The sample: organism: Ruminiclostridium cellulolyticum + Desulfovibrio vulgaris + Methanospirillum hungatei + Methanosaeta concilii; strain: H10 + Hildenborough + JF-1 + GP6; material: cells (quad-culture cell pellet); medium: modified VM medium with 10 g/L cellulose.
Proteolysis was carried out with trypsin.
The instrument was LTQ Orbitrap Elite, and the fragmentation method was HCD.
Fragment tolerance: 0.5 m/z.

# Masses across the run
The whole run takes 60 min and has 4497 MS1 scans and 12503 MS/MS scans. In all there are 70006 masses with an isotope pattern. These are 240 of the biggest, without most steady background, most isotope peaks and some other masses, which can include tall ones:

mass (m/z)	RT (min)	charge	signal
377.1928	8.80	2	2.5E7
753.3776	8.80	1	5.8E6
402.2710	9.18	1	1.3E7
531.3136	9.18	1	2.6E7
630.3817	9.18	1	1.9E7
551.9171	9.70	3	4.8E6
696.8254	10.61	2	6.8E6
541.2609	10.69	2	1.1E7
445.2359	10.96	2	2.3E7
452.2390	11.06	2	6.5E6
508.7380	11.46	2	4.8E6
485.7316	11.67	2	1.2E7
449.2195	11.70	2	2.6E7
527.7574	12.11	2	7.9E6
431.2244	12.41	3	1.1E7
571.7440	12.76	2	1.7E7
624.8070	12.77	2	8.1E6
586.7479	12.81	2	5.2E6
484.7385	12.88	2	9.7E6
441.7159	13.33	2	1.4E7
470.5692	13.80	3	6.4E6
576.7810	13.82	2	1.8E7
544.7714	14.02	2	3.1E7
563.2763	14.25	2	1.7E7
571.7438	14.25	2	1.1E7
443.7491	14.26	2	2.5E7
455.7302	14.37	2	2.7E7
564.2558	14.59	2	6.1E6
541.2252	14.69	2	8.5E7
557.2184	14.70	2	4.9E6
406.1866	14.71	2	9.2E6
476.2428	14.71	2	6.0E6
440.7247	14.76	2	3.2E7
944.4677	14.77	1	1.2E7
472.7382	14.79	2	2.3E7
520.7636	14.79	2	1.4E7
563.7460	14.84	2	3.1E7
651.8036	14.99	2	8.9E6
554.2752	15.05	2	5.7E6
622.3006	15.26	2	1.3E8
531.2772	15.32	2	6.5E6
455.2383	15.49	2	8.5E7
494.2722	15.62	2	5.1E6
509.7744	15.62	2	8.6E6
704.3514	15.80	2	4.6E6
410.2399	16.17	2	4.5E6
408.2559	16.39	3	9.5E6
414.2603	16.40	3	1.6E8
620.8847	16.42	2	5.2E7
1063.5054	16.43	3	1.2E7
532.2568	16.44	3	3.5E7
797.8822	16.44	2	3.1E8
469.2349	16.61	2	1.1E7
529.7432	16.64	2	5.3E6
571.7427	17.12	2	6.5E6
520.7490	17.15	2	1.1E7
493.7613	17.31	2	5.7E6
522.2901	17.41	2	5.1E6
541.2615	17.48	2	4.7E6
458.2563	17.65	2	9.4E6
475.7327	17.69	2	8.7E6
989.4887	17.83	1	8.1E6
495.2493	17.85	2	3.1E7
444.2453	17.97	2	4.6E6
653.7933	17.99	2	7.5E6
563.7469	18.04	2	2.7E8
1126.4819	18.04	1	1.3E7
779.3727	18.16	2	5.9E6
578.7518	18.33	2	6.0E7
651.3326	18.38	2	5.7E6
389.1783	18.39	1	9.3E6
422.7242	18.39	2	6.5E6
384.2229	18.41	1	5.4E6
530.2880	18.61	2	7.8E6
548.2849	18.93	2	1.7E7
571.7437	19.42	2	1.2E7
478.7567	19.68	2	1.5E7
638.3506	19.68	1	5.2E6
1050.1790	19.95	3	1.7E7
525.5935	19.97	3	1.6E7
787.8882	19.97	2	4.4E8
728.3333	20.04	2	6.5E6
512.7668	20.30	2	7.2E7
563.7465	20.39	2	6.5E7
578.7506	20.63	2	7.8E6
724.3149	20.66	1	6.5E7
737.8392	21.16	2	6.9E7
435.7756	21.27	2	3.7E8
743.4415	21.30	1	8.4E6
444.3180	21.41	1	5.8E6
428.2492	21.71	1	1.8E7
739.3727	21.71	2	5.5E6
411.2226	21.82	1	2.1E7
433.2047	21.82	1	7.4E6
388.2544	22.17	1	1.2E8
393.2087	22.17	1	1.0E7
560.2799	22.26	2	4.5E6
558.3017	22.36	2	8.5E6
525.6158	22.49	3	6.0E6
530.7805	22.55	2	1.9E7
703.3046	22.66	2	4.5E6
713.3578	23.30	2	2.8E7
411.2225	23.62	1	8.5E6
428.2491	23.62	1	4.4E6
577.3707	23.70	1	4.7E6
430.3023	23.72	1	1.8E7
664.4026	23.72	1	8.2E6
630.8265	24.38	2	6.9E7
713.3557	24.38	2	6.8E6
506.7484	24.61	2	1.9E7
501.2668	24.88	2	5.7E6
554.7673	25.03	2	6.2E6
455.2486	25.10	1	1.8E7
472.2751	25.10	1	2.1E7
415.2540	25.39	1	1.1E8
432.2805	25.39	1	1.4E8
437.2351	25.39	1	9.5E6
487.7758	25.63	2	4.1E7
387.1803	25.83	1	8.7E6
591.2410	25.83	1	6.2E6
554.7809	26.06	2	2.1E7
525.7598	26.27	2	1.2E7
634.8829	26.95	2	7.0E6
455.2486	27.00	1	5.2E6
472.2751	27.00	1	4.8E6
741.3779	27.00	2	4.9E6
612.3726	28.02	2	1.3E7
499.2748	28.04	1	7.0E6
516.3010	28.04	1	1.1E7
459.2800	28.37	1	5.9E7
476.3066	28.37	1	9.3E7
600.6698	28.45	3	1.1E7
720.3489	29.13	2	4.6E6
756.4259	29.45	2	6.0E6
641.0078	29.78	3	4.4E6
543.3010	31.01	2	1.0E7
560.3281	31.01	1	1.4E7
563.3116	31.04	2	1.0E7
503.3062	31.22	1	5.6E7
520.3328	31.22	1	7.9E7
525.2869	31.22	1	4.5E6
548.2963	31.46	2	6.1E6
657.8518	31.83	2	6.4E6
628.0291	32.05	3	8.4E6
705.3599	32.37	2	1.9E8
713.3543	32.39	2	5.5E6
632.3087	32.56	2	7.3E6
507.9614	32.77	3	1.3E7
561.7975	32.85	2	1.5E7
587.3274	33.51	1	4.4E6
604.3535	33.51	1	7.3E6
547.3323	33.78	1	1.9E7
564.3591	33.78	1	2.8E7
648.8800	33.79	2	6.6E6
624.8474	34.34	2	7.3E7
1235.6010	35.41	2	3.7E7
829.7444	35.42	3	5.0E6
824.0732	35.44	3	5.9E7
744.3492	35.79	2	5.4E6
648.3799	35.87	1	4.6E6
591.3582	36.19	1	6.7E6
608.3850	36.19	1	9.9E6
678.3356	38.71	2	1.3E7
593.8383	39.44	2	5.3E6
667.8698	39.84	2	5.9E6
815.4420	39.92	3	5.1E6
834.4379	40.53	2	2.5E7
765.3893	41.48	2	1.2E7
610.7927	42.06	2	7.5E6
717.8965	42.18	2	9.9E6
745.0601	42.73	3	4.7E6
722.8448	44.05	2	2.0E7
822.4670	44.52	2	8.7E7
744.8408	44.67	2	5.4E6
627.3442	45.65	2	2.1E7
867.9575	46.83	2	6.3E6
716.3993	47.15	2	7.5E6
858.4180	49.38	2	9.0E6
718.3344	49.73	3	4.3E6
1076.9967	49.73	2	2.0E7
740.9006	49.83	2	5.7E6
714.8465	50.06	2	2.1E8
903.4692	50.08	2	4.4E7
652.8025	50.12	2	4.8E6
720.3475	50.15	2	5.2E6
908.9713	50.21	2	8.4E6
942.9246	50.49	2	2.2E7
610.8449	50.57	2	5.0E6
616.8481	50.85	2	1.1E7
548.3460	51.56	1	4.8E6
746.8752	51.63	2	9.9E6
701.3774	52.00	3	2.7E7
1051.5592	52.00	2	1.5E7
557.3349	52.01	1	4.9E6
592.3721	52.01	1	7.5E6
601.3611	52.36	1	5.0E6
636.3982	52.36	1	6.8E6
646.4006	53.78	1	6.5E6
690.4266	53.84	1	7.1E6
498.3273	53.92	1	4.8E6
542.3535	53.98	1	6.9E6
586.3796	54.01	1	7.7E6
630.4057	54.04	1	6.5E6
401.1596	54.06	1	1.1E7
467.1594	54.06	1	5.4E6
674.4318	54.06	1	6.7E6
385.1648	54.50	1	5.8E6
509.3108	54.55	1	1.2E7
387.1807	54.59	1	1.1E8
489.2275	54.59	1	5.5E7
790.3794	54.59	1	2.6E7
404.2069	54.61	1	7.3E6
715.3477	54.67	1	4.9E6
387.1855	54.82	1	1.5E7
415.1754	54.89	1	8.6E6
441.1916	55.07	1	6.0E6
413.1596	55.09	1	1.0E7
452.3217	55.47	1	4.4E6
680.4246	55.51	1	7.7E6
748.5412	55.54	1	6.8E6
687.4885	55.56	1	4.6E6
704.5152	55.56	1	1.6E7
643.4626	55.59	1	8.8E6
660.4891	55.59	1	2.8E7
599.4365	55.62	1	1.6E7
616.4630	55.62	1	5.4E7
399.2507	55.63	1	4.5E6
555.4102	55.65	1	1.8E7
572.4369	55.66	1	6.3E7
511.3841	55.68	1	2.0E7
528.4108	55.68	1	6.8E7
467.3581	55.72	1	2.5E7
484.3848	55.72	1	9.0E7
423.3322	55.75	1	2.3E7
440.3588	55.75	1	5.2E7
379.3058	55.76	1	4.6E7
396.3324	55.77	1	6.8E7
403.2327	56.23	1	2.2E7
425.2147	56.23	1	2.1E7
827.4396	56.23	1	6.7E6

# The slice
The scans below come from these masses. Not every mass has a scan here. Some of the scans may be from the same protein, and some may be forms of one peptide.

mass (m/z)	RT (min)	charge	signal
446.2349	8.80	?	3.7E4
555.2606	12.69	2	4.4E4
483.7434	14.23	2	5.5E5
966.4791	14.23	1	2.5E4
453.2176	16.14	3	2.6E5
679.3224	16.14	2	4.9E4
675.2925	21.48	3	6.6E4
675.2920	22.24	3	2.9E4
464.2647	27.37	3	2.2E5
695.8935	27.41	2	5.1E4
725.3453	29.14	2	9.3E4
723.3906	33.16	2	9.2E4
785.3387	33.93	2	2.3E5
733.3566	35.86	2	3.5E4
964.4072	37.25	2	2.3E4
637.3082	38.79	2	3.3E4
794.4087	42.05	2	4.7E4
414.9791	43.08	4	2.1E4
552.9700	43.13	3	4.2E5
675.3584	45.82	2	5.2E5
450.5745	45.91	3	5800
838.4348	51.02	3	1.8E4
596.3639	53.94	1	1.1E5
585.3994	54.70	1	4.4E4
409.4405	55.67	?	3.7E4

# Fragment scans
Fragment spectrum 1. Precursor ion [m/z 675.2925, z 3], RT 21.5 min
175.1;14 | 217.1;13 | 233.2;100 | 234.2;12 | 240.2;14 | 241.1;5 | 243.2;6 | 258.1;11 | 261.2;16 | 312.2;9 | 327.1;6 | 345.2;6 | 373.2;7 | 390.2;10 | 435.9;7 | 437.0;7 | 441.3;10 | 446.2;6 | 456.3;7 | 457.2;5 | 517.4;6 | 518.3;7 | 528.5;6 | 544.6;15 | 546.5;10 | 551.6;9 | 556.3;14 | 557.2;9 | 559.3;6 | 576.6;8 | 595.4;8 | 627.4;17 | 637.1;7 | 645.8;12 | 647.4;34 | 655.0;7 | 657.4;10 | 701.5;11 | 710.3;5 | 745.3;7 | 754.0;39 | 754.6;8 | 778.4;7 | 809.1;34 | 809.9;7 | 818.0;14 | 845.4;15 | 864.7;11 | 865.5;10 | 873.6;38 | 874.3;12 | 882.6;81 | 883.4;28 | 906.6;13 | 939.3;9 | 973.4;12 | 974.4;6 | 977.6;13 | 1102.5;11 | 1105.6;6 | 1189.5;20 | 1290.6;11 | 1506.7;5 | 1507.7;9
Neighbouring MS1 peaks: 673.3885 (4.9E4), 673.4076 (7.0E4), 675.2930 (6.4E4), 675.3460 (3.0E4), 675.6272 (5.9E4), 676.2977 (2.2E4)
Best candidate: FIEQSETSEQW[+31.9898]ADEHR (confidence 90%)
Protein: Rubrerythrin (Ccel_0902, B8I8P1)
Marked peaks: 233.2 = a2; 882.6 = y14++; 754.0 = y12++; 873.6 = y14-H2O++; 809.1 = y13-H2O++; 1189.5 = y9; 627.4 = y5; 261.2 = b2; 845.4 = y6; 818.0 = y13++; 175.1 = y1; 556.3 = y4; 973.4 = y7; 645.8 = y10++; 1102.5 = y8; 1290.6 = y10; 701.5 = y11-H2O++; 390.2 = b3; 441.3 = y3; 312.2 = y2; 551.6 = y8++; 939.3 = y15++; 595.4 = y9++; 518.3 = b4; 373.2 = b3-NH3; 243.2 = b2-H2O; 974.4 = y7 isotope; 517.4 = b9-H2O++; 710.3 = y11++; 1506.7 = y12

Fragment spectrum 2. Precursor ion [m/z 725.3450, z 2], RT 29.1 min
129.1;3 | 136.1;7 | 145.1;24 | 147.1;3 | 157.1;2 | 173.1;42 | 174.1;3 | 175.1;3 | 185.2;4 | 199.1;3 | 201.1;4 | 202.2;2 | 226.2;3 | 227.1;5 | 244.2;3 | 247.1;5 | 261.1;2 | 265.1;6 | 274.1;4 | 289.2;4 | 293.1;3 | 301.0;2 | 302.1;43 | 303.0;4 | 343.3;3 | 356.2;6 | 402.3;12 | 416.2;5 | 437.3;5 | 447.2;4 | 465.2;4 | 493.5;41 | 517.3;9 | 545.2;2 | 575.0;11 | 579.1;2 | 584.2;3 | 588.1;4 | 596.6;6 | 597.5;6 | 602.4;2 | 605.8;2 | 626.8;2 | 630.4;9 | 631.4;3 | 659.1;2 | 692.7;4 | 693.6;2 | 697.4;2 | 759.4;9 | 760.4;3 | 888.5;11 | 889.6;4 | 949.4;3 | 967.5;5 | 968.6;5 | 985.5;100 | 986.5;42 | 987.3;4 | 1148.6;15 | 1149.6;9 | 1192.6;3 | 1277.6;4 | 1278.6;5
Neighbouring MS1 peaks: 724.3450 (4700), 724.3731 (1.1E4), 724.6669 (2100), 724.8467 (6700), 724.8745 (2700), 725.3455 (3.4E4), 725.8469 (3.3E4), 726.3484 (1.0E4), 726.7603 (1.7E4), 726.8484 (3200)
Best candidate: TAEYPEEIDINR (confidence 99%)
Protein: ATP synthase epsilon chain (atpC, B8I580)
Marked peaks: 985.5 = y8; 302.1 = b3; 986.5 = y8 isotope; 173.1 = b2; 493.5 = y8++; 145.1 = a2; 1148.6 = y9; 402.3 = y3; 575.0 = y9++; 888.5 = y7; 630.4 = y5; 1149.6 = y9 isotope; 759.4 = y6; 517.3 = y4; 136.1 = Imm-Y; 437.3 = a4; 968.6 = y8-NH3; 967.5 = y8-H2O; 1277.6 = y10; 289.2 = y2; 465.2 = b4; 447.2 = b4-H2O; 889.6 = y7 isotope; 274.1 = a3; 175.1 = y1; 631.4 = y5 isotope; 760.4 = y6 isotope; 545.2 = b5-NH3; 157.1 = y1-H2O

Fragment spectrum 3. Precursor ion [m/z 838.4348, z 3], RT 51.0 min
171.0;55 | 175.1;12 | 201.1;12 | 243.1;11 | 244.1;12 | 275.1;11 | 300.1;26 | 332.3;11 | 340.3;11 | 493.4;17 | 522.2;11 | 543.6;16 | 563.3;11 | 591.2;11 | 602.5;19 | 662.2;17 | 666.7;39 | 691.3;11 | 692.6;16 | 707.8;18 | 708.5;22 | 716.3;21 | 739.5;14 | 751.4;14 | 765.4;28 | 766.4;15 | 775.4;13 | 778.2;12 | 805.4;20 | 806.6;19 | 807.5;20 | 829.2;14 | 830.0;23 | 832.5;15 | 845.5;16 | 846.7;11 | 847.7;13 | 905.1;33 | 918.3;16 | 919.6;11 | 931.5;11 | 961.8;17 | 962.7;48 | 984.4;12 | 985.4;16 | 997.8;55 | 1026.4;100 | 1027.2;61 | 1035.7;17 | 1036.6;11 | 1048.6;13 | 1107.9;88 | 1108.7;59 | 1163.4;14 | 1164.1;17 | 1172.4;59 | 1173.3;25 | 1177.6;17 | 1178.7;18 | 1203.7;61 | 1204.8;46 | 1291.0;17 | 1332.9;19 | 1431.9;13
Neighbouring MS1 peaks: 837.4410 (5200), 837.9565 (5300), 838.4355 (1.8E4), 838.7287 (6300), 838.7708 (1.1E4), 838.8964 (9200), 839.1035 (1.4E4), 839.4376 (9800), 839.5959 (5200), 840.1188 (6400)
Best candidate: GLEYGADDYVVKPFNTTELILR (confidence 99%)
Protein: Stage 0 sporulation protein A homolog (Ccel_2250, B8I4T7)
Marked peaks: 1026.4 = y18++; 1107.9 = y19++; 1203.7 = y10; 1172.4 = y20++; 171.0 = b2; 997.8 = y17++; 1204.8 = y10 isotope; 666.7 = y11++; 765.4 = y13++; 300.1 = b3; 716.3 = y12++; 602.5 = y10++; 961.8 = y16++; 845.5 = y7; 832.5 = prec-H2O+++; 984.4 = b9; 175.1 = y1; 778.2 = b14++; 201.1 = y3++; 591.2 = b6

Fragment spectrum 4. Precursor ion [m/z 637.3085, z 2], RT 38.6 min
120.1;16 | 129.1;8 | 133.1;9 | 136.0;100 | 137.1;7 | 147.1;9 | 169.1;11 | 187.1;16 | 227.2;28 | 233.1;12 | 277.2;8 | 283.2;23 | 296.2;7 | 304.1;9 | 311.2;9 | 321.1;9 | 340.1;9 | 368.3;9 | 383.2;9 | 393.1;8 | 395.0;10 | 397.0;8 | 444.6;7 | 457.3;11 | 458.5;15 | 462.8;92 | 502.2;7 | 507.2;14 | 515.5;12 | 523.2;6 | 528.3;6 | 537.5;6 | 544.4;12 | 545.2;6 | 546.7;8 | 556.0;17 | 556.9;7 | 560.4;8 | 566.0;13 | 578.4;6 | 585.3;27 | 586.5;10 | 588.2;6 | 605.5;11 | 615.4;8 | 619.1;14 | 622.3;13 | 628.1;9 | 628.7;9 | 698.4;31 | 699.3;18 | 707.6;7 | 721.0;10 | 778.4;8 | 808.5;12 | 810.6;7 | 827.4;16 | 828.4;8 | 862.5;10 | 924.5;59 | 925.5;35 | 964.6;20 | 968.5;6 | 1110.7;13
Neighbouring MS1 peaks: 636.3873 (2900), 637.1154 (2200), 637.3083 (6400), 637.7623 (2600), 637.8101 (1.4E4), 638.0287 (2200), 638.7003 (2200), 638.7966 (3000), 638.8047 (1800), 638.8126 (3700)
Best candidate: EGYPEIGAFYK (confidence 99%)
Protein: Rubrerythrin (Ccel_0902, B8I8P1)
Marked peaks: 136.0 = Imm-Y; 462.8 = y8++; 924.5 = y8; 925.5 = y8 isotope; 698.4 = y6; 585.3 = y5; 964.6 = b9; 699.3 = y6 isotope; 827.4 = y7; 120.1 = Imm-F; 187.1 = b2; 544.4 = y9++; 457.3 = y3; 169.1 = b2-H2O; 147.1 = y1; 828.4 = y7 isotope; 129.1 = y1-H2O; 528.3 = y4

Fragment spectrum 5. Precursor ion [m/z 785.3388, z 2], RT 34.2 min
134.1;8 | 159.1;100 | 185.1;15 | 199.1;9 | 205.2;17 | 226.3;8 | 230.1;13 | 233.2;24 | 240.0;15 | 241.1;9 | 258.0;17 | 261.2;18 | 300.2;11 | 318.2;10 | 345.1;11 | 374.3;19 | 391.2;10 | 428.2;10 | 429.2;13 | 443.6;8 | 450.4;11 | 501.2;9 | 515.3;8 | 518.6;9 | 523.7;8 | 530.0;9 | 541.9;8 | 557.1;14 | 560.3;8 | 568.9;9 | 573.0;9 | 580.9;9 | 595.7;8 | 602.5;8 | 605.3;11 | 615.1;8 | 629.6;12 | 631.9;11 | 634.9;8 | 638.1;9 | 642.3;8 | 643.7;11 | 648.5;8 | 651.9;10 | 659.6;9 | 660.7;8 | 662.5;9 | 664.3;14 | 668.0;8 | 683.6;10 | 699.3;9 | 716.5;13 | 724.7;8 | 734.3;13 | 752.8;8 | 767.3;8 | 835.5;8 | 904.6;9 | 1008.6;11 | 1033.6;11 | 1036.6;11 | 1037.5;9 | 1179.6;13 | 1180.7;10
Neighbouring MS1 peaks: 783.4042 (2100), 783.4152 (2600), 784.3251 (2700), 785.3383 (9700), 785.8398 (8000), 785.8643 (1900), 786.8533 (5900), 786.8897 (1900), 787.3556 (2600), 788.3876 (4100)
Best candidate: FIEQSETSEQWAD (confidence 99%)
Protein: Rubrerythrin (Ccel_0902, B8I8P1)
Marked peaks: 159.1 = Imm-W; 233.2 = a2; 261.2 = b2; 205.2 = y2; 1179.6 = b10; 734.3 = b6; 605.3 = b5; 1180.7 = b10 isotope; 391.2 = y3; 501.2 = b4-NH3 or y4-H2O; 134.1 = y1; 835.5 = b7

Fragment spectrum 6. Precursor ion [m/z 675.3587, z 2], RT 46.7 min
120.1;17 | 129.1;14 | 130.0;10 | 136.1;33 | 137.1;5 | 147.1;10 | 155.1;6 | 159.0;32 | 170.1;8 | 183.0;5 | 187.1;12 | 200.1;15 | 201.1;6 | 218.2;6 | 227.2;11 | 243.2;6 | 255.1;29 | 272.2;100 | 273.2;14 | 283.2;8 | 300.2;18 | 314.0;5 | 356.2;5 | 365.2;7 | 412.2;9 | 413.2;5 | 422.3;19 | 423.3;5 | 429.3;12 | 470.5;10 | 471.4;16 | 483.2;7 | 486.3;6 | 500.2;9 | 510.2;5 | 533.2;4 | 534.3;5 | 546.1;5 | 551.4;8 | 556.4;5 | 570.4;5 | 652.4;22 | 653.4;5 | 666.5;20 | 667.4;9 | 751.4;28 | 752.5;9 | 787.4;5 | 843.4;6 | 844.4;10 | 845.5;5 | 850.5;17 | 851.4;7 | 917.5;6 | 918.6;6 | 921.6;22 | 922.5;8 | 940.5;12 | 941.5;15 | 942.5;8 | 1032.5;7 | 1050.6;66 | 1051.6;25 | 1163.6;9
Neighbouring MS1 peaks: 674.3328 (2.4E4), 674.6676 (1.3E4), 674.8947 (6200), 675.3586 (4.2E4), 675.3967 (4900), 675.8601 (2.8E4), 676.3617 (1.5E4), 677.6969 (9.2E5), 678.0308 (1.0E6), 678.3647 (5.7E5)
Best candidate: WIEAVVTEGFAK (confidence 99%)
Protein: ATP synthase epsilon chain (atpC, B8I580)
Marked peaks: 272.2 = a2; 1050.6 = y10; 751.4 = y7; 1051.6 = y10 isotope; 652.4 = y6; 921.6 = y9; 666.5 = prec-H2O++; 422.3 = y4; 300.2 = b2; 850.5 = y8; 120.1 = Imm-F; 200.1 = y2-H2O; 129.1 = y1-H2O; 429.3 = b3; 147.1 = y1; 500.2 = b4; 1163.6 = y11; 412.2 = b3-NH3; 752.5 = y7 isotope; 551.4 = y5; 283.2 = b2-NH3; 922.5 = y9 isotope; 851.4 = y8 isotope; 483.2 = b4-NH3; 365.2 = y3; 1032.5 = y10-H2O; 218.2 = y2; 423.3 = y4 isotope; 653.4 = y6 isotope; 534.3 = y5-NH3

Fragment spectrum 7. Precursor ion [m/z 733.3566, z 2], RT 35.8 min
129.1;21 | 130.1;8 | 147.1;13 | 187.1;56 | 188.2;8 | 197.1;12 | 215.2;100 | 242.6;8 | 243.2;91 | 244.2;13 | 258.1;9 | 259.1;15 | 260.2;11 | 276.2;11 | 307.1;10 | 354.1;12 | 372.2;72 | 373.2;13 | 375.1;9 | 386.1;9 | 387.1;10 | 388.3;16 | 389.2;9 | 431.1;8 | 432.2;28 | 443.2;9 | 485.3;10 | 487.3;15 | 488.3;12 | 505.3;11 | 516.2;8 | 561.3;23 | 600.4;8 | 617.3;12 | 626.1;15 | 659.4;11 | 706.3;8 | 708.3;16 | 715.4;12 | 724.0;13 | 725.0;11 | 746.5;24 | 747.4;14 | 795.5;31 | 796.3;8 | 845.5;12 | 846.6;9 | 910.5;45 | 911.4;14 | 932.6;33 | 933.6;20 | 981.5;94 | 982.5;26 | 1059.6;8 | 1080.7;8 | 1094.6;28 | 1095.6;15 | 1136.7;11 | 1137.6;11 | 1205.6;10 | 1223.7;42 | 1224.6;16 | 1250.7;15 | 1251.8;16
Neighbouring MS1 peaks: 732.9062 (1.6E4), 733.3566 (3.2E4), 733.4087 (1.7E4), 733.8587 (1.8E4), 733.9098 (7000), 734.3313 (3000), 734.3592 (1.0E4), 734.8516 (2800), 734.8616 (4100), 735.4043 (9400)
Best candidate: LEEIAN[+0.9840]SFEGVEK (confidence 98%)
Protein: Ribonuclease Y (rny, B8I762)
Marked peaks: 215.2 = a2; 981.5 = y9; 243.2 = b2; 372.2 = b3; 910.5 = y8; 1223.7 = y11; 795.5 = y7; 432.2 = y4; 1094.6 = y10; 982.5 = y9 isotope; 561.3 = y5; 129.1 = y1-H2O; 1224.6 = y11 isotope; 708.3 = y6; 1095.6 = y10 isotope; 911.4 = y8 isotope; 373.2 = b3 isotope; 147.1 = y1; 354.1 = b3-H2O; 276.2 = y2; 485.3 = b4; 375.1 = y3; 796.3 = y7 isotope

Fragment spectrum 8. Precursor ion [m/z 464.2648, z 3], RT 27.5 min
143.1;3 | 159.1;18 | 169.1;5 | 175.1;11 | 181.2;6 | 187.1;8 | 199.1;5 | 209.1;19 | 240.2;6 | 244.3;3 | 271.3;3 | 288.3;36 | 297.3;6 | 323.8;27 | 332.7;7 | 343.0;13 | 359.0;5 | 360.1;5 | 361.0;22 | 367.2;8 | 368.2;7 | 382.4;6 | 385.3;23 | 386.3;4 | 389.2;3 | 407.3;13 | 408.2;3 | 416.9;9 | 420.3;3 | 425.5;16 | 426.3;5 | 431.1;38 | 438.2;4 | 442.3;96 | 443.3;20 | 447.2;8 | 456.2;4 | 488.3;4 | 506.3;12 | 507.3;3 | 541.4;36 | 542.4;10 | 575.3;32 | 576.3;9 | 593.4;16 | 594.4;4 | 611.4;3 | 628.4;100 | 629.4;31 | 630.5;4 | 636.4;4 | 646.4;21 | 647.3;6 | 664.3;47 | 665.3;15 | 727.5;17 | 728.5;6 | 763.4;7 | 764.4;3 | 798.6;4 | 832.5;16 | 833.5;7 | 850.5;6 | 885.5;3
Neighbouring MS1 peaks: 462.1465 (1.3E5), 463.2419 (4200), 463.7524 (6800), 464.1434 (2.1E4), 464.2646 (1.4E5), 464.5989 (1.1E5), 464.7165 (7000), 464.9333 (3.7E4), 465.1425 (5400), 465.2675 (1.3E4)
Best candidate: HAPTVSAVSVGPLR (confidence 99%)
Protein: ATP synthase epsilon chain (atpC, B8I580)
Marked peaks: 628.4 = y6; 442.3 = y4; 664.3 = b7; 541.4 = y5; 288.3 = y2; 575.3 = b6-H2O; 629.4 = y6 isotope; 323.8 = b7-H2O++; 385.3 = y3; 646.4 = b7-H2O; 209.1 = b2; 727.5 = y7; 832.5 = b9-H2O; 593.4 = b6; 665.3 = b7 isotope; 407.3 = b4; 506.3 = b5; 175.1 = y1; 542.4 = y5 isotope; 576.3 = b6-H2O isotope; 416.9 = b9-H2O++; 367.2 = y3-H2O; 763.4 = b8; 833.5 = b9-H2O isotope; 332.7 = b7++; 297.3 = b6++; 728.5 = y7 isotope; 382.4 = b8++; 181.2 = a2; 647.3 = b7-H2O isotope; 850.5 = b9; 488.3 = b5-H2O; 798.6 = y8; 386.3 = y3 isotope; 594.4 = b6 isotope; 389.2 = b4-H2O; 507.3 = b5 isotope; 611.4 = y6-NH3; 885.5 = y9; 408.2 = b4 isotope; 764.4 = b8 isotope

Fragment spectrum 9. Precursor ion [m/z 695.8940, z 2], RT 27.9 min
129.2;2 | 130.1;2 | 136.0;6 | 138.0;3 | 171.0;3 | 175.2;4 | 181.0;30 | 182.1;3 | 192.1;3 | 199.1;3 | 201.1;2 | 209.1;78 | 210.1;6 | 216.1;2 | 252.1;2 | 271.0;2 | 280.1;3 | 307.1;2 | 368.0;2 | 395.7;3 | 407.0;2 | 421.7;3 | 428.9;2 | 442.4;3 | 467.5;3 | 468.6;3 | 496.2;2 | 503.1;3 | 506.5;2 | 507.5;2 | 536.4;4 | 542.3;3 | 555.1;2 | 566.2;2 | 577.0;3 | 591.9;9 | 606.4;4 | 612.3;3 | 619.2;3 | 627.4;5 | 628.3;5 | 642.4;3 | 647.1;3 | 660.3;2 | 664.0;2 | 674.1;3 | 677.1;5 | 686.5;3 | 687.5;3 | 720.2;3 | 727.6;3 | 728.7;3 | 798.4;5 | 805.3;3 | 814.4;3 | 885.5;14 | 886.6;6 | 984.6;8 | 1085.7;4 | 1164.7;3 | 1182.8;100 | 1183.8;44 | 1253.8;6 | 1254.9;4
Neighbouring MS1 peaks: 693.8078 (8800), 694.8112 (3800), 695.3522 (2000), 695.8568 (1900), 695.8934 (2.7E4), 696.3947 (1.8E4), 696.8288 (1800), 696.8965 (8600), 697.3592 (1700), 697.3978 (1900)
The same neutral mass as scan 8, at another charge and at about the same time. The peaks in common include scan 8's b2, b5, y1, y4, y6, y7 and y9.
Best candidate: HAPTVSAVSVGPLR (confidence 99%)
Protein: ATP synthase epsilon chain (atpC, B8I580)
Marked peaks: 1182.8 = y12; 209.1 = b2; 1183.8 = y12 isotope; 181.0 = a2; 885.5 = y9; 591.9 = y12++; 984.6 = y10; 886.6 = y9 isotope; 1253.8 = y13; 628.3 = y6; 627.4 = y13++; 175.2 = y1; 1254.9 = y13 isotope; 442.4 = y4; 727.6 = y7; 1164.7 = y12-H2O; 506.5 = b5

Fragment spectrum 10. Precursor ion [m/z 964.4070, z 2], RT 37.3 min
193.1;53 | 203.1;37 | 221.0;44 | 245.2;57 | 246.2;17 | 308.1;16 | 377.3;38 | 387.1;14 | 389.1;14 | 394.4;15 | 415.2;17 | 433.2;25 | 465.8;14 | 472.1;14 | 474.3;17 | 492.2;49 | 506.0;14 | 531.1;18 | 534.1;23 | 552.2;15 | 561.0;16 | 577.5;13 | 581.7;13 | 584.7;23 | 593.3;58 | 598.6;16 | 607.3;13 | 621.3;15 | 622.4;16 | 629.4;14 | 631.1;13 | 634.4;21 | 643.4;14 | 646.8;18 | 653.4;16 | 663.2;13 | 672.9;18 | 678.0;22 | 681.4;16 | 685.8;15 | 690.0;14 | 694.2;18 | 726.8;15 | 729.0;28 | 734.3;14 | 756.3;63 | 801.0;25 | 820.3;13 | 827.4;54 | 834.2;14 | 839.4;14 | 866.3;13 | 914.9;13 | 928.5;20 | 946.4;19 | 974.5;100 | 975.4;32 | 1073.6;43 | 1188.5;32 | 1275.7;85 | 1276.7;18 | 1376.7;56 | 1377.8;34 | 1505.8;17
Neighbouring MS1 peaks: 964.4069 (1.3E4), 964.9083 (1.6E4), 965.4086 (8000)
Best candidate: GYSDETSDVFAYTDTEK (confidence 99%)
Protein: Galactose-1-phosphate uridylyltransferase (galT, B8I4V5)
Marked peaks: 974.5 = y8; 1275.7 = y11; 756.3 = y6; 593.3 = y5; 1376.7 = y12; 827.4 = y7; 193.1 = a2; 492.2 = y4; 221.0 = b2; 1073.6 = y9; 377.3 = y3; 203.1 = b2-H2O; 1377.8 = y12 isotope; 1188.5 = y10; 975.4 = y8 isotope; 534.1 = b5-H2O; 1276.7 = y11 isotope; 474.3 = y4-H2O; 1505.8 = y13; 308.1 = b3; 653.4 = b6; 552.2 = b5

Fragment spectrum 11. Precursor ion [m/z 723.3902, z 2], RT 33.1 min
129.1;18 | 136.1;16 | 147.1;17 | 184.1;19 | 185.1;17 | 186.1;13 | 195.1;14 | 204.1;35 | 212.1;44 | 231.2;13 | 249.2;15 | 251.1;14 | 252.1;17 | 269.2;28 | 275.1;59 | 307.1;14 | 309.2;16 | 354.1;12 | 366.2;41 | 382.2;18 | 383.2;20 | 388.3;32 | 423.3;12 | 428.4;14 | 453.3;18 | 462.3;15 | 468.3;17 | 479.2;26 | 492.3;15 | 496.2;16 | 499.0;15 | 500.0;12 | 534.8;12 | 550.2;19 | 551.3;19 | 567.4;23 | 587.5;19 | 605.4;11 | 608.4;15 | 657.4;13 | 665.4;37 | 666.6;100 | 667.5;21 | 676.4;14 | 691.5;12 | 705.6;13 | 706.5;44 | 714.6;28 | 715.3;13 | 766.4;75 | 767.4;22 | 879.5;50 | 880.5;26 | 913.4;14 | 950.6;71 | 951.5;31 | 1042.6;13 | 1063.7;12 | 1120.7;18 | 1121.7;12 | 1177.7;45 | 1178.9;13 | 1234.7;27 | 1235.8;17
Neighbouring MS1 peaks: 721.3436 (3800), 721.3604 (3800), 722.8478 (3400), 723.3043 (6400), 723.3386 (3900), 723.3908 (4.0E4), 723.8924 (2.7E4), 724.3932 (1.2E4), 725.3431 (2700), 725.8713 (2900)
Best candidate: NPGGGLALTGGYIAGK (confidence 99%)
Protein: Aluminium resistance family protein (Ccel_0594, B8I751)
Marked peaks: 666.6 = y15++; 766.4 = y8; 950.6 = y10; 275.1 = y3; 879.5 = y9; 1177.7 = y13; 212.1 = b2; 366.2 = b5-NH3; 665.4 = y7; 204.1 = y2; 388.3 = y4; 951.5 = y10 isotope; 714.6 = prec-H2O++; 269.2 = b3; 1234.7 = y14; 479.2 = b6-NH3; 880.5 = y9 isotope; 567.4 = b7; 767.4 = y8 isotope; 383.2 = b5; 550.2 = b7-NH3; 184.1 = a2; 129.1 = y1-H2O; 1120.7 = y12; 468.3 = a6; 147.1 = y1; 252.1 = b3-NH3; 1235.8 = y14 isotope; 136.1 = Imm-Y; 309.2 = b4-NH3; 496.2 = b6; 608.4 = y6; 251.1 = b3-H2O; 195.1 = b2-NH3; 1178.9 = y13 isotope; 1063.7 = y11; 1121.7 = y12 isotope

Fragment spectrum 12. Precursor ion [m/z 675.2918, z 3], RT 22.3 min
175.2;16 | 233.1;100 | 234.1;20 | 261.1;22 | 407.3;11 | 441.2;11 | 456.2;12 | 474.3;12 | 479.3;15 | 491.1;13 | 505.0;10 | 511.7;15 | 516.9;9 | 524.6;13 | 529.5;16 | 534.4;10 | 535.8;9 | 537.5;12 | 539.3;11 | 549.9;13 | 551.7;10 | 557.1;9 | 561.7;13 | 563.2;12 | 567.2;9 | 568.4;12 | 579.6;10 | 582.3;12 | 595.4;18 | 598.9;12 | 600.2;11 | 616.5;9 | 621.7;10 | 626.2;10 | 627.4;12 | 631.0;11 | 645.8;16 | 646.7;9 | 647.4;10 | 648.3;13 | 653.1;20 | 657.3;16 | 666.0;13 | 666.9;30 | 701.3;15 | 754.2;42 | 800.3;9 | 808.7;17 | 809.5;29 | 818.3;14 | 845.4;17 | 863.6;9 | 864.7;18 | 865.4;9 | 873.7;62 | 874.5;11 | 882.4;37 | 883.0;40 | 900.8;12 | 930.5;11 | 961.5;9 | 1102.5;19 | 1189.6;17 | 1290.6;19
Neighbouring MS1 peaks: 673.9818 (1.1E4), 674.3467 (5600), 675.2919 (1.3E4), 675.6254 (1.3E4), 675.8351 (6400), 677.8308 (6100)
The same precursor as scan 1. The peaks in common include that scan's y8, y8++, y9, y9++, y10, y10++, y12++ and y14++.
Best candidate: FIEQSETSEQW[+31.9898]ADEHR (confidence 90%)
Protein: Rubrerythrin (Ccel_0902, B8I8P1)
Marked peaks: 233.1 = a2; 873.7 = y14-H2O++; 754.2 = y12++; 882.4 = y14++; 261.1 = b2; 1102.5 = y8; 1290.6 = y10; 595.4 = y9++; 1189.6 = y9; 845.4 = y6; 175.2 = y1; 645.8 = y10++; 627.4 = y5; 539.3 = y4-NH3; 441.2 = y3; 551.7 = y8++

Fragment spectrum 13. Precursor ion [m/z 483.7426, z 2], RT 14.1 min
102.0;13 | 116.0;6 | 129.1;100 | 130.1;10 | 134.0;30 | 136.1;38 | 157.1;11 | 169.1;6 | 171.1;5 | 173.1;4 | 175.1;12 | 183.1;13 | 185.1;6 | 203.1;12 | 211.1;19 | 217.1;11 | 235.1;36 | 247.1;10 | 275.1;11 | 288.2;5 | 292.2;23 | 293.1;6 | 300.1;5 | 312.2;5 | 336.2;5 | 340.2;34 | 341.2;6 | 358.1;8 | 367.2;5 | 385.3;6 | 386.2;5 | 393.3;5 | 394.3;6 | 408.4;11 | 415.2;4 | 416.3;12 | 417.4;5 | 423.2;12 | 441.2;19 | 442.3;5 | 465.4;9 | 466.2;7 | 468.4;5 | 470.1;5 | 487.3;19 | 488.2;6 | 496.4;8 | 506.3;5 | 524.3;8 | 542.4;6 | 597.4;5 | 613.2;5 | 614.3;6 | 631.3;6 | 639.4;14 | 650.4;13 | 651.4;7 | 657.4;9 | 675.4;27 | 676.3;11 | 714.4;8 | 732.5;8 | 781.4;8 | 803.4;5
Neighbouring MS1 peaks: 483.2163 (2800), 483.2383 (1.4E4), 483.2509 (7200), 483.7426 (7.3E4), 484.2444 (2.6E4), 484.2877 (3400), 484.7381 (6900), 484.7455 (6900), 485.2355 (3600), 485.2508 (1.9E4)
Best candidate: YKPLETTD (confidence 99%)
Protein: Uncharacterized protein (Ccel_3392, B8I1P5)
Marked peaks: 235.1 = y2; 134.0 = y1; 675.4 = y6; 292.2 = b2; 217.1 = y2-H2O; 676.3 = y6 isotope; 275.1 = b2-NH3; 657.4 = y6-H2O; 465.4 = y4; 732.5 = b6; 714.4 = b6-H2O; 116.0 = y1-H2O; 631.3 = b5; 614.3 = b5-NH3; 803.4 = y7; 613.2 = b5-H2O; 336.2 = y3

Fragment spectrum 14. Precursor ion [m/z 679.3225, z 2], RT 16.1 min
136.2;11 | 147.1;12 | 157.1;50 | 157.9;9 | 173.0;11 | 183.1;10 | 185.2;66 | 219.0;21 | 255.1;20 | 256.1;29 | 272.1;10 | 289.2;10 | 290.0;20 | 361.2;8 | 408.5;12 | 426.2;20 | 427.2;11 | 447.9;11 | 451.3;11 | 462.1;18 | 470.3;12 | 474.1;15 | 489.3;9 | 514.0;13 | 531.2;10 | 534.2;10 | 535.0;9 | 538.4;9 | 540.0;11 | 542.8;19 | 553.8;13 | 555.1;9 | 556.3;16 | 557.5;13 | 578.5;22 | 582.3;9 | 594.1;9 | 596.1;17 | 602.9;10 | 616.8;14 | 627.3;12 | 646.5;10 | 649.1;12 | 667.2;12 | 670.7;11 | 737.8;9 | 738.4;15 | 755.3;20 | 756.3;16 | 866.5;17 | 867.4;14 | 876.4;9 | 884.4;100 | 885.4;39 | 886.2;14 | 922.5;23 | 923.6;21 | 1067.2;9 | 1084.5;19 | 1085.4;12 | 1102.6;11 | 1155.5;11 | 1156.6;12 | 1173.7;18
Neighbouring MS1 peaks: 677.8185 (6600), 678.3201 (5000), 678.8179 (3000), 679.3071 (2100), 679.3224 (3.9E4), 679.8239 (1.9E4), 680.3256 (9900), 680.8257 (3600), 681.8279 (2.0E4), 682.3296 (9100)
Best candidate: LAAW[+31.9898]EEAEHAAK (confidence 90%)
Protein: Rubrerythrin (Ccel_0902, B8I8P1)
Marked peaks: 884.4 = y8; 185.2 = b2; 157.1 = a2; 885.4 = y8 isotope; 256.1 = b3; 755.3 = y7; 426.2 = y4; 1173.7 = y10; 147.1 = y1; 1102.6 = y9; 1155.5 = y10-H2O; 289.2 = y3

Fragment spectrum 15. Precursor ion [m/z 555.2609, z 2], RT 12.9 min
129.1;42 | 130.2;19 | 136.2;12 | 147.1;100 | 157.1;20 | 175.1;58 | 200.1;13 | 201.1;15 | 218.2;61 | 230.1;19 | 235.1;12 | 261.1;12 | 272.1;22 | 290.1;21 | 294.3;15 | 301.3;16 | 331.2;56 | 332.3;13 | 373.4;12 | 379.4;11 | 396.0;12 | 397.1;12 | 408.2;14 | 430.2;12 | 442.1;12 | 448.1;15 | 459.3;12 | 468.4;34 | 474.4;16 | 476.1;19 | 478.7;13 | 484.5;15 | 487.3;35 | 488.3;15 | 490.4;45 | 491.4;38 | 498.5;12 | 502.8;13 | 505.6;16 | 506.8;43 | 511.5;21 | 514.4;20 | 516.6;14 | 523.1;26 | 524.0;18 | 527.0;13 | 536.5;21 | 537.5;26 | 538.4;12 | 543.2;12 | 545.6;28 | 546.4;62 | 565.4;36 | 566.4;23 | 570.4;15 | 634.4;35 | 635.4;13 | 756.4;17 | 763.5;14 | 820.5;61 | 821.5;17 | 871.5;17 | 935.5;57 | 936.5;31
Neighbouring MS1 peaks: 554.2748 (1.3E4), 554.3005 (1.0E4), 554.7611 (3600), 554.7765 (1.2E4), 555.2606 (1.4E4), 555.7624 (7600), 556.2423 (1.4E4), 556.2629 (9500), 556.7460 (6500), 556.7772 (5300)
Best candidate: SSDGEM[+15.9949]GVLAK (confidence 99%)
Protein: ATP synthase epsilon chain (atpC, B8I580)
Marked peaks: 147.1 = a2 or y1; 546.4 = prec-H2O++; 218.2 = y2; 820.5 = y8; 175.1 = b2; 935.5 = y9; 331.2 = y3; 129.1 = y1-H2O; 487.3 = y5; 634.4 = y6; 468.4 = y9++; 936.5 = y9 isotope; 272.1 = b3-H2O; 290.1 = b3; 157.1 = b2-H2O; 476.1 = b5; 821.5 = y8 isotope; 201.1 = y2-NH3; 488.3 = y5 isotope; 763.5 = y7; 635.4 = y6 isotope; 430.2 = y4

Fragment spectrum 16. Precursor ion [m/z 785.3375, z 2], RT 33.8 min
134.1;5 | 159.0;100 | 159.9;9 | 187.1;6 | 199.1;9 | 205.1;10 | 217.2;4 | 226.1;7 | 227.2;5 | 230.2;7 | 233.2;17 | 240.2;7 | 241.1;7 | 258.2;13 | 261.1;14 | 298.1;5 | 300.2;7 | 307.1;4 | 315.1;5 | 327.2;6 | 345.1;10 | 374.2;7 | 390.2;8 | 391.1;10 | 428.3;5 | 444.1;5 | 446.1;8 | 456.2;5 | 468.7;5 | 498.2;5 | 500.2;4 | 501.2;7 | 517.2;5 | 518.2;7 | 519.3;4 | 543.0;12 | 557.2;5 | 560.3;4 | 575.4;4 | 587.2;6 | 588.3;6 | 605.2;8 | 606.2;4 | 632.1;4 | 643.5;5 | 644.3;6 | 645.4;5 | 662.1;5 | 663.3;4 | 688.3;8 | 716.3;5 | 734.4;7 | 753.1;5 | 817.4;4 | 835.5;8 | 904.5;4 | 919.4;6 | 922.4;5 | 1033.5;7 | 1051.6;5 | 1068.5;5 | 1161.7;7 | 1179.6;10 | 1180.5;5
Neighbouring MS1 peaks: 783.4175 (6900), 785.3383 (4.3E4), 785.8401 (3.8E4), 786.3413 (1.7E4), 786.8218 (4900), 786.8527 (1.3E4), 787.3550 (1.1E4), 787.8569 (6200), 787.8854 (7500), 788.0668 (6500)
Same precursor as scan 5 and at about the same time. The peaks in common include that scan's b2, b5, b6, b7, b10, y1, y2 and y3.
Best candidate: FIEQSETSEQWAD (confidence 99%)
Protein: Rubrerythrin (Ccel_0902, B8I8P1)
Marked peaks: 159.0 = Imm-W; 233.2 = a2; 261.1 = b2; 391.1 = y3; 1179.6 = b10; 205.1 = y2; 835.5 = b7; 605.2 = b5; 390.2 = b3; 518.2 = b4; 1033.5 = b9-H2O; 734.4 = b6; 587.2 = b5-H2O; 187.1 = y2-H2O; 716.3 = b6-H2O; 922.4 = b8; 134.1 = y1; 1051.6 = b9; 500.2 = b4-H2O; 817.4 = b7-H2O; 904.5 = b8-H2O

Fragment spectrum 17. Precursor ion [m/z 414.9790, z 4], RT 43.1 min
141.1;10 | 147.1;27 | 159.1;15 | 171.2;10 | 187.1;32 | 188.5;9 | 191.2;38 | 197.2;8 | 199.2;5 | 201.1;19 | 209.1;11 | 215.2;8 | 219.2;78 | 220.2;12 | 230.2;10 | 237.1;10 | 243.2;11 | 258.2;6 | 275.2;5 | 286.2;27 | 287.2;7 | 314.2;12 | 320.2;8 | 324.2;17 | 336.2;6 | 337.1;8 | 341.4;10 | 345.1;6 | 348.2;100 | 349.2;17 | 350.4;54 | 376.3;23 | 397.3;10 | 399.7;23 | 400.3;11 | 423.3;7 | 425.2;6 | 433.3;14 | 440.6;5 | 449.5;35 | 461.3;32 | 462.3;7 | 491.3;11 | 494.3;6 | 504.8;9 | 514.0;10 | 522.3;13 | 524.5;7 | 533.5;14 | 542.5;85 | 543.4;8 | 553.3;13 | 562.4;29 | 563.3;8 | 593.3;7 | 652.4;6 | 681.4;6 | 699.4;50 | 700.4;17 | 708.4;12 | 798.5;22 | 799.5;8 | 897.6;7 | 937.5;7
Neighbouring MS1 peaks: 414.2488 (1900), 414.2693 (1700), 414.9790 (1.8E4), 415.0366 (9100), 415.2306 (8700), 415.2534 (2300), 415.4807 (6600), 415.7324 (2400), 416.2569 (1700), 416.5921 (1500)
Best candidate: FAELLGEVVHADTKK (confidence 99%)
Protein: Rubrerythrin (Ccel_0902, B8I8P1)
Marked peaks: 348.2 = b3; 542.5 = y10++; 219.2 = b2; 350.4 = y6++; 699.4 = y6; 191.2 = a2; 449.5 = y8++; 461.3 = b4; 562.4 = y5; 147.1 = y1; 399.7 = y7++ or y11+++; 376.3 = y3; 798.5 = y7; 201.1 = b2-H2O; 700.4 = y6 isotope; 533.5 = y10-H2O++; 433.3 = a4; 491.3 = y4; 514.0 = y9++; 799.5 = y7 isotope; 320.2 = a3; 563.3 = y5 isotope; 462.3 = b4 isotope; 897.6 = y8; 681.4 = y6-H2O; 258.2 = y2-NH3; 275.2 = y2

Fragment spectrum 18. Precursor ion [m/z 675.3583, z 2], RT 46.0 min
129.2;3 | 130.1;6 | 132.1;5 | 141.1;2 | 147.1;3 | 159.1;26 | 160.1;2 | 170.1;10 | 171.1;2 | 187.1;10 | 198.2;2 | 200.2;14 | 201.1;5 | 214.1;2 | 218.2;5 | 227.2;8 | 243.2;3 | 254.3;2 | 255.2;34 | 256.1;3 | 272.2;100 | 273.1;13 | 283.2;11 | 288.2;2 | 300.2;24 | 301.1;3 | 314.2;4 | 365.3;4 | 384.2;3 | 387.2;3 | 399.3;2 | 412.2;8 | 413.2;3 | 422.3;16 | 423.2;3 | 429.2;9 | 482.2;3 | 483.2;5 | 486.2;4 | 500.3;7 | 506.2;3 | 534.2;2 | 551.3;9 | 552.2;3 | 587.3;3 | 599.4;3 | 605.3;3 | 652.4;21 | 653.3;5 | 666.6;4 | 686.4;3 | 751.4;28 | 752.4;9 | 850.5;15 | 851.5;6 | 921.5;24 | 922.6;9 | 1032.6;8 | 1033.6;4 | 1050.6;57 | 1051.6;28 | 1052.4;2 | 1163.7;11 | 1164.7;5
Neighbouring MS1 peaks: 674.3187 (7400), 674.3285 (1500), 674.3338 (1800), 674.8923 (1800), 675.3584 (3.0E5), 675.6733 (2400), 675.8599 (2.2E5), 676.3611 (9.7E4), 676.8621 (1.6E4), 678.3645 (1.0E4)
The same precursor as scan 6. The peaks in common include scan 6's y4, y5, y6, y7, y8, y9, y10 and y11.
Best candidate: WIEAVVTEGFAK (confidence 99%)
Protein: ATP synthase epsilon chain (atpC, B8I580)
Marked peaks: 272.2 = a2; 1050.6 = y10; 1051.6 = y10 isotope; 751.4 = y7; 921.5 = y9; 300.2 = b2; 652.4 = y6; 422.3 = y4; 850.5 = y8; 200.2 = y2-H2O; 1163.7 = y11; 283.2 = b2-NH3; 752.4 = y7 isotope; 922.6 = y9 isotope; 551.3 = y5; 429.2 = b3; 412.2 = b3-NH3; 1032.6 = y10-H2O; 500.3 = b4; 130.1 = y1-NH3; 851.5 = y8 isotope; 653.3 = y6 isotope; 218.2 = y2; 1164.7 = y11 isotope; 365.3 = y3; 482.2 = b4-H2O; 129.2 = y1-H2O; 147.1 = y1; 423.2 = y4 isotope; 552.2 = y5 isotope; 599.4 = b5; 534.2 = y5-NH3

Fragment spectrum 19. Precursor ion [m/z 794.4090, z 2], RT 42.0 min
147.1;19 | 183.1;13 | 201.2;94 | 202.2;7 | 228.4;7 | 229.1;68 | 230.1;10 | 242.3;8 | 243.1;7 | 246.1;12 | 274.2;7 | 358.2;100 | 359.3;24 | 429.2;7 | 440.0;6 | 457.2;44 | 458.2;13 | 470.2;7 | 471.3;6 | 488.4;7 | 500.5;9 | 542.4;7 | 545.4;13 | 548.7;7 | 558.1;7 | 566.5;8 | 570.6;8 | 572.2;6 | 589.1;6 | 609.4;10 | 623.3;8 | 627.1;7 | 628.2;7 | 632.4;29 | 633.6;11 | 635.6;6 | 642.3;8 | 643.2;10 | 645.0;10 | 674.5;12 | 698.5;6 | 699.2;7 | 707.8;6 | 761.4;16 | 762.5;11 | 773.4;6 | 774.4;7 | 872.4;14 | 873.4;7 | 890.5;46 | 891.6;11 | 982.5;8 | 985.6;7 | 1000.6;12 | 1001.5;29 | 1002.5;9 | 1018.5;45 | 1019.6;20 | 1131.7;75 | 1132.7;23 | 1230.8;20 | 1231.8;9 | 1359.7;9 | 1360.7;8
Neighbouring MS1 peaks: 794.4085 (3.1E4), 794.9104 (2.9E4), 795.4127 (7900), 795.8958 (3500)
Best candidate: DIEVLQEQ[+0.9840]SGELVK (confidence 99%)
Protein: Ribonuclease Y (rny, B8I762)
Marked peaks: 358.2 = b3; 201.2 = a2; 1131.7 = y10; 229.1 = b2; 890.5 = y8; 1018.5 = y9; 457.2 = b4; 632.4 = y6; 1001.5 = y9-NH3; 359.3 = y3; 1132.7 = y10 isotope; 1019.6 = y9 isotope; 1230.8 = y11; 147.1 = y1; 761.4 = y7; 872.4 = y8-H2O; 545.4 = y5; 458.2 = b4 isotope; 1000.6 = y9-H2O; 246.1 = y2; 891.6 = y8 isotope; 633.6 = y6 isotope; 1002.5 = y9-NH3 isotope; 1231.8 = y11 isotope; 1359.7 = y12; 566.5 = y10++; 1360.7 = y12 isotope; 429.2 = a4; 470.2 = y4-H2O; 488.4 = y4; 542.4 = a5; 698.5 = b6

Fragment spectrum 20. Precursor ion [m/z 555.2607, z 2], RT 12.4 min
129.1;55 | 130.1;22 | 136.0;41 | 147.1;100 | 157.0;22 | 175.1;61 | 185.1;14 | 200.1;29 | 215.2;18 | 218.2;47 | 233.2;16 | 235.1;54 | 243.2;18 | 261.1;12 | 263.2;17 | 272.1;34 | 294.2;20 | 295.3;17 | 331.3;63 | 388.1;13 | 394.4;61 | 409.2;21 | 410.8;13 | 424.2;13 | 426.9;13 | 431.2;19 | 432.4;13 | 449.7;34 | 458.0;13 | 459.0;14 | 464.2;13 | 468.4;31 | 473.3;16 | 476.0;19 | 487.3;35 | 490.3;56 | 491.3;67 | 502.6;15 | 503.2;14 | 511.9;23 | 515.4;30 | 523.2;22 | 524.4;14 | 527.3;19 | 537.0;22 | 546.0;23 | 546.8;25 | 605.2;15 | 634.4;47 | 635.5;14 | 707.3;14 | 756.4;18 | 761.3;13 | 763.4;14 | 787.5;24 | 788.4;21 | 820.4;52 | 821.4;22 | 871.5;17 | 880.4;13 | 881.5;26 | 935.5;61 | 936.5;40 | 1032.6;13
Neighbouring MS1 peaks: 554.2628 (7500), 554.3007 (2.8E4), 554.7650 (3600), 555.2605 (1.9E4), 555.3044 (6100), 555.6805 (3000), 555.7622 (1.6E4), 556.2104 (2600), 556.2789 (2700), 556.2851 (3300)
The same precursor as scan 15 and at about the same time. The peaks in common include that scan's y2, y3, y5, y6, y7, y8, y9 and y9++.
Best candidate: SSDGEM[+15.9949]GVLAK (confidence 99%)
Protein: ATP synthase epsilon chain (atpC, B8I580)
Marked peaks: 147.1 = y1 or a2; 331.3 = y3; 935.5 = y9; 175.1 = b2; 129.1 = y1-H2O; 820.4 = y8; 218.2 = y2; 634.4 = y6; 936.5 = y9 isotope; 487.3 = y5; 272.1 = b3-H2O; 468.4 = y9++; 200.1 = y2-H2O; 511.9 = y10++; 157.0 = b2-H2O; 821.4 = y8 isotope; 605.2 = b6-H2O; 635.5 = y6 isotope; 763.4 = y7; 761.3 = b8-H2O; 410.8 = y8++

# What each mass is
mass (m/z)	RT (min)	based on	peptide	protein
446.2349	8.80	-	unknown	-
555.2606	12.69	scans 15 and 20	SSDGEM[+15.9949]GVLAK	atpC
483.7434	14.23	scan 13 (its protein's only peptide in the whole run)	YKPLETTD	Uncharacterized protein (B8I1P5) (rests on one peptide)
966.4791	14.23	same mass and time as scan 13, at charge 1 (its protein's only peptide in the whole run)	YKPLETTD	Uncharacterized protein (B8I1P5) (rests on one peptide)
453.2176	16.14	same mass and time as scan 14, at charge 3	LAAW[+31.9898]EEAEHAAK	Rubrerythrin (B8I8P1)
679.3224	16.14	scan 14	LAAW[+31.9898]EEAEHAAK	Rubrerythrin (B8I8P1)
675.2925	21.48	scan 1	FIEQSETSEQW[+31.9898]ADEHR	Rubrerythrin (B8I8P1)
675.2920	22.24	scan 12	FIEQSETSEQW[+31.9898]ADEHR	Rubrerythrin (B8I8P1)
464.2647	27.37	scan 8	HAPTVSAVSVGPLR	atpC
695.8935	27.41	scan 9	HAPTVSAVSVGPLR	atpC
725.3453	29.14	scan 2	TAEYPEEIDINR	atpC
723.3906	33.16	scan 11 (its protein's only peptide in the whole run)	NPGGGLALTGGYIAGK	Aluminium resistance family protein (B8I751) (rests on one peptide)
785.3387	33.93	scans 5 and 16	FIEQSETSEQWAD	Rubrerythrin (B8I8P1)
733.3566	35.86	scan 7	LEEIAN[+0.9840]SFEGVEK	rny
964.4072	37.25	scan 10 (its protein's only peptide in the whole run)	GYSDETSDVFAYTDTEK	galT (rests on one peptide)
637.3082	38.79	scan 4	EGYPEIGAFYK	Rubrerythrin (B8I8P1)
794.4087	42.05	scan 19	DIEVLQEQ[+0.9840]SGELVK	rny
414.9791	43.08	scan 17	FAELLGEVVHADTKK	Rubrerythrin (B8I8P1)
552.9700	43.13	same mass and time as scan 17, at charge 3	FAELLGEVVHADTKK	Rubrerythrin (B8I8P1)
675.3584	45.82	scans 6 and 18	WIEAVVTEGFAK	atpC
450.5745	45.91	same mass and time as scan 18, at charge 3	WIEAVVTEGFAK	atpC
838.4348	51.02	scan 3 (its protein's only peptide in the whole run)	GLEYGADDYVVKPFNTTELILR	Stage 0 sporulation protein A homolog (B8I4T7) (rests on one peptide)
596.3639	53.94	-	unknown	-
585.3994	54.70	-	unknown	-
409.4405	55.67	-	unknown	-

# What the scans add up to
- Scans 1, 4, 5, 12, 14, 16 and 17: 5 peptides of Rubrerythrin (Ccel_0902, B8I8P1). These scans cover residues 32-47 and 86-123 of its 181 residues.
- Scans 2, 6, 8, 9, 15, 18 and 20: 4 peptides of ATP synthase epsilon chain (atpC, B8I580). These scans cover residues 27-51, 58-69 and 81-92 of its 134 residues.
- Scans 7 and 19: 2 peptides of Ribonuclease Y (rny, B8I762). These scans cover residues 127-140 and 450-462 of its 522 residues.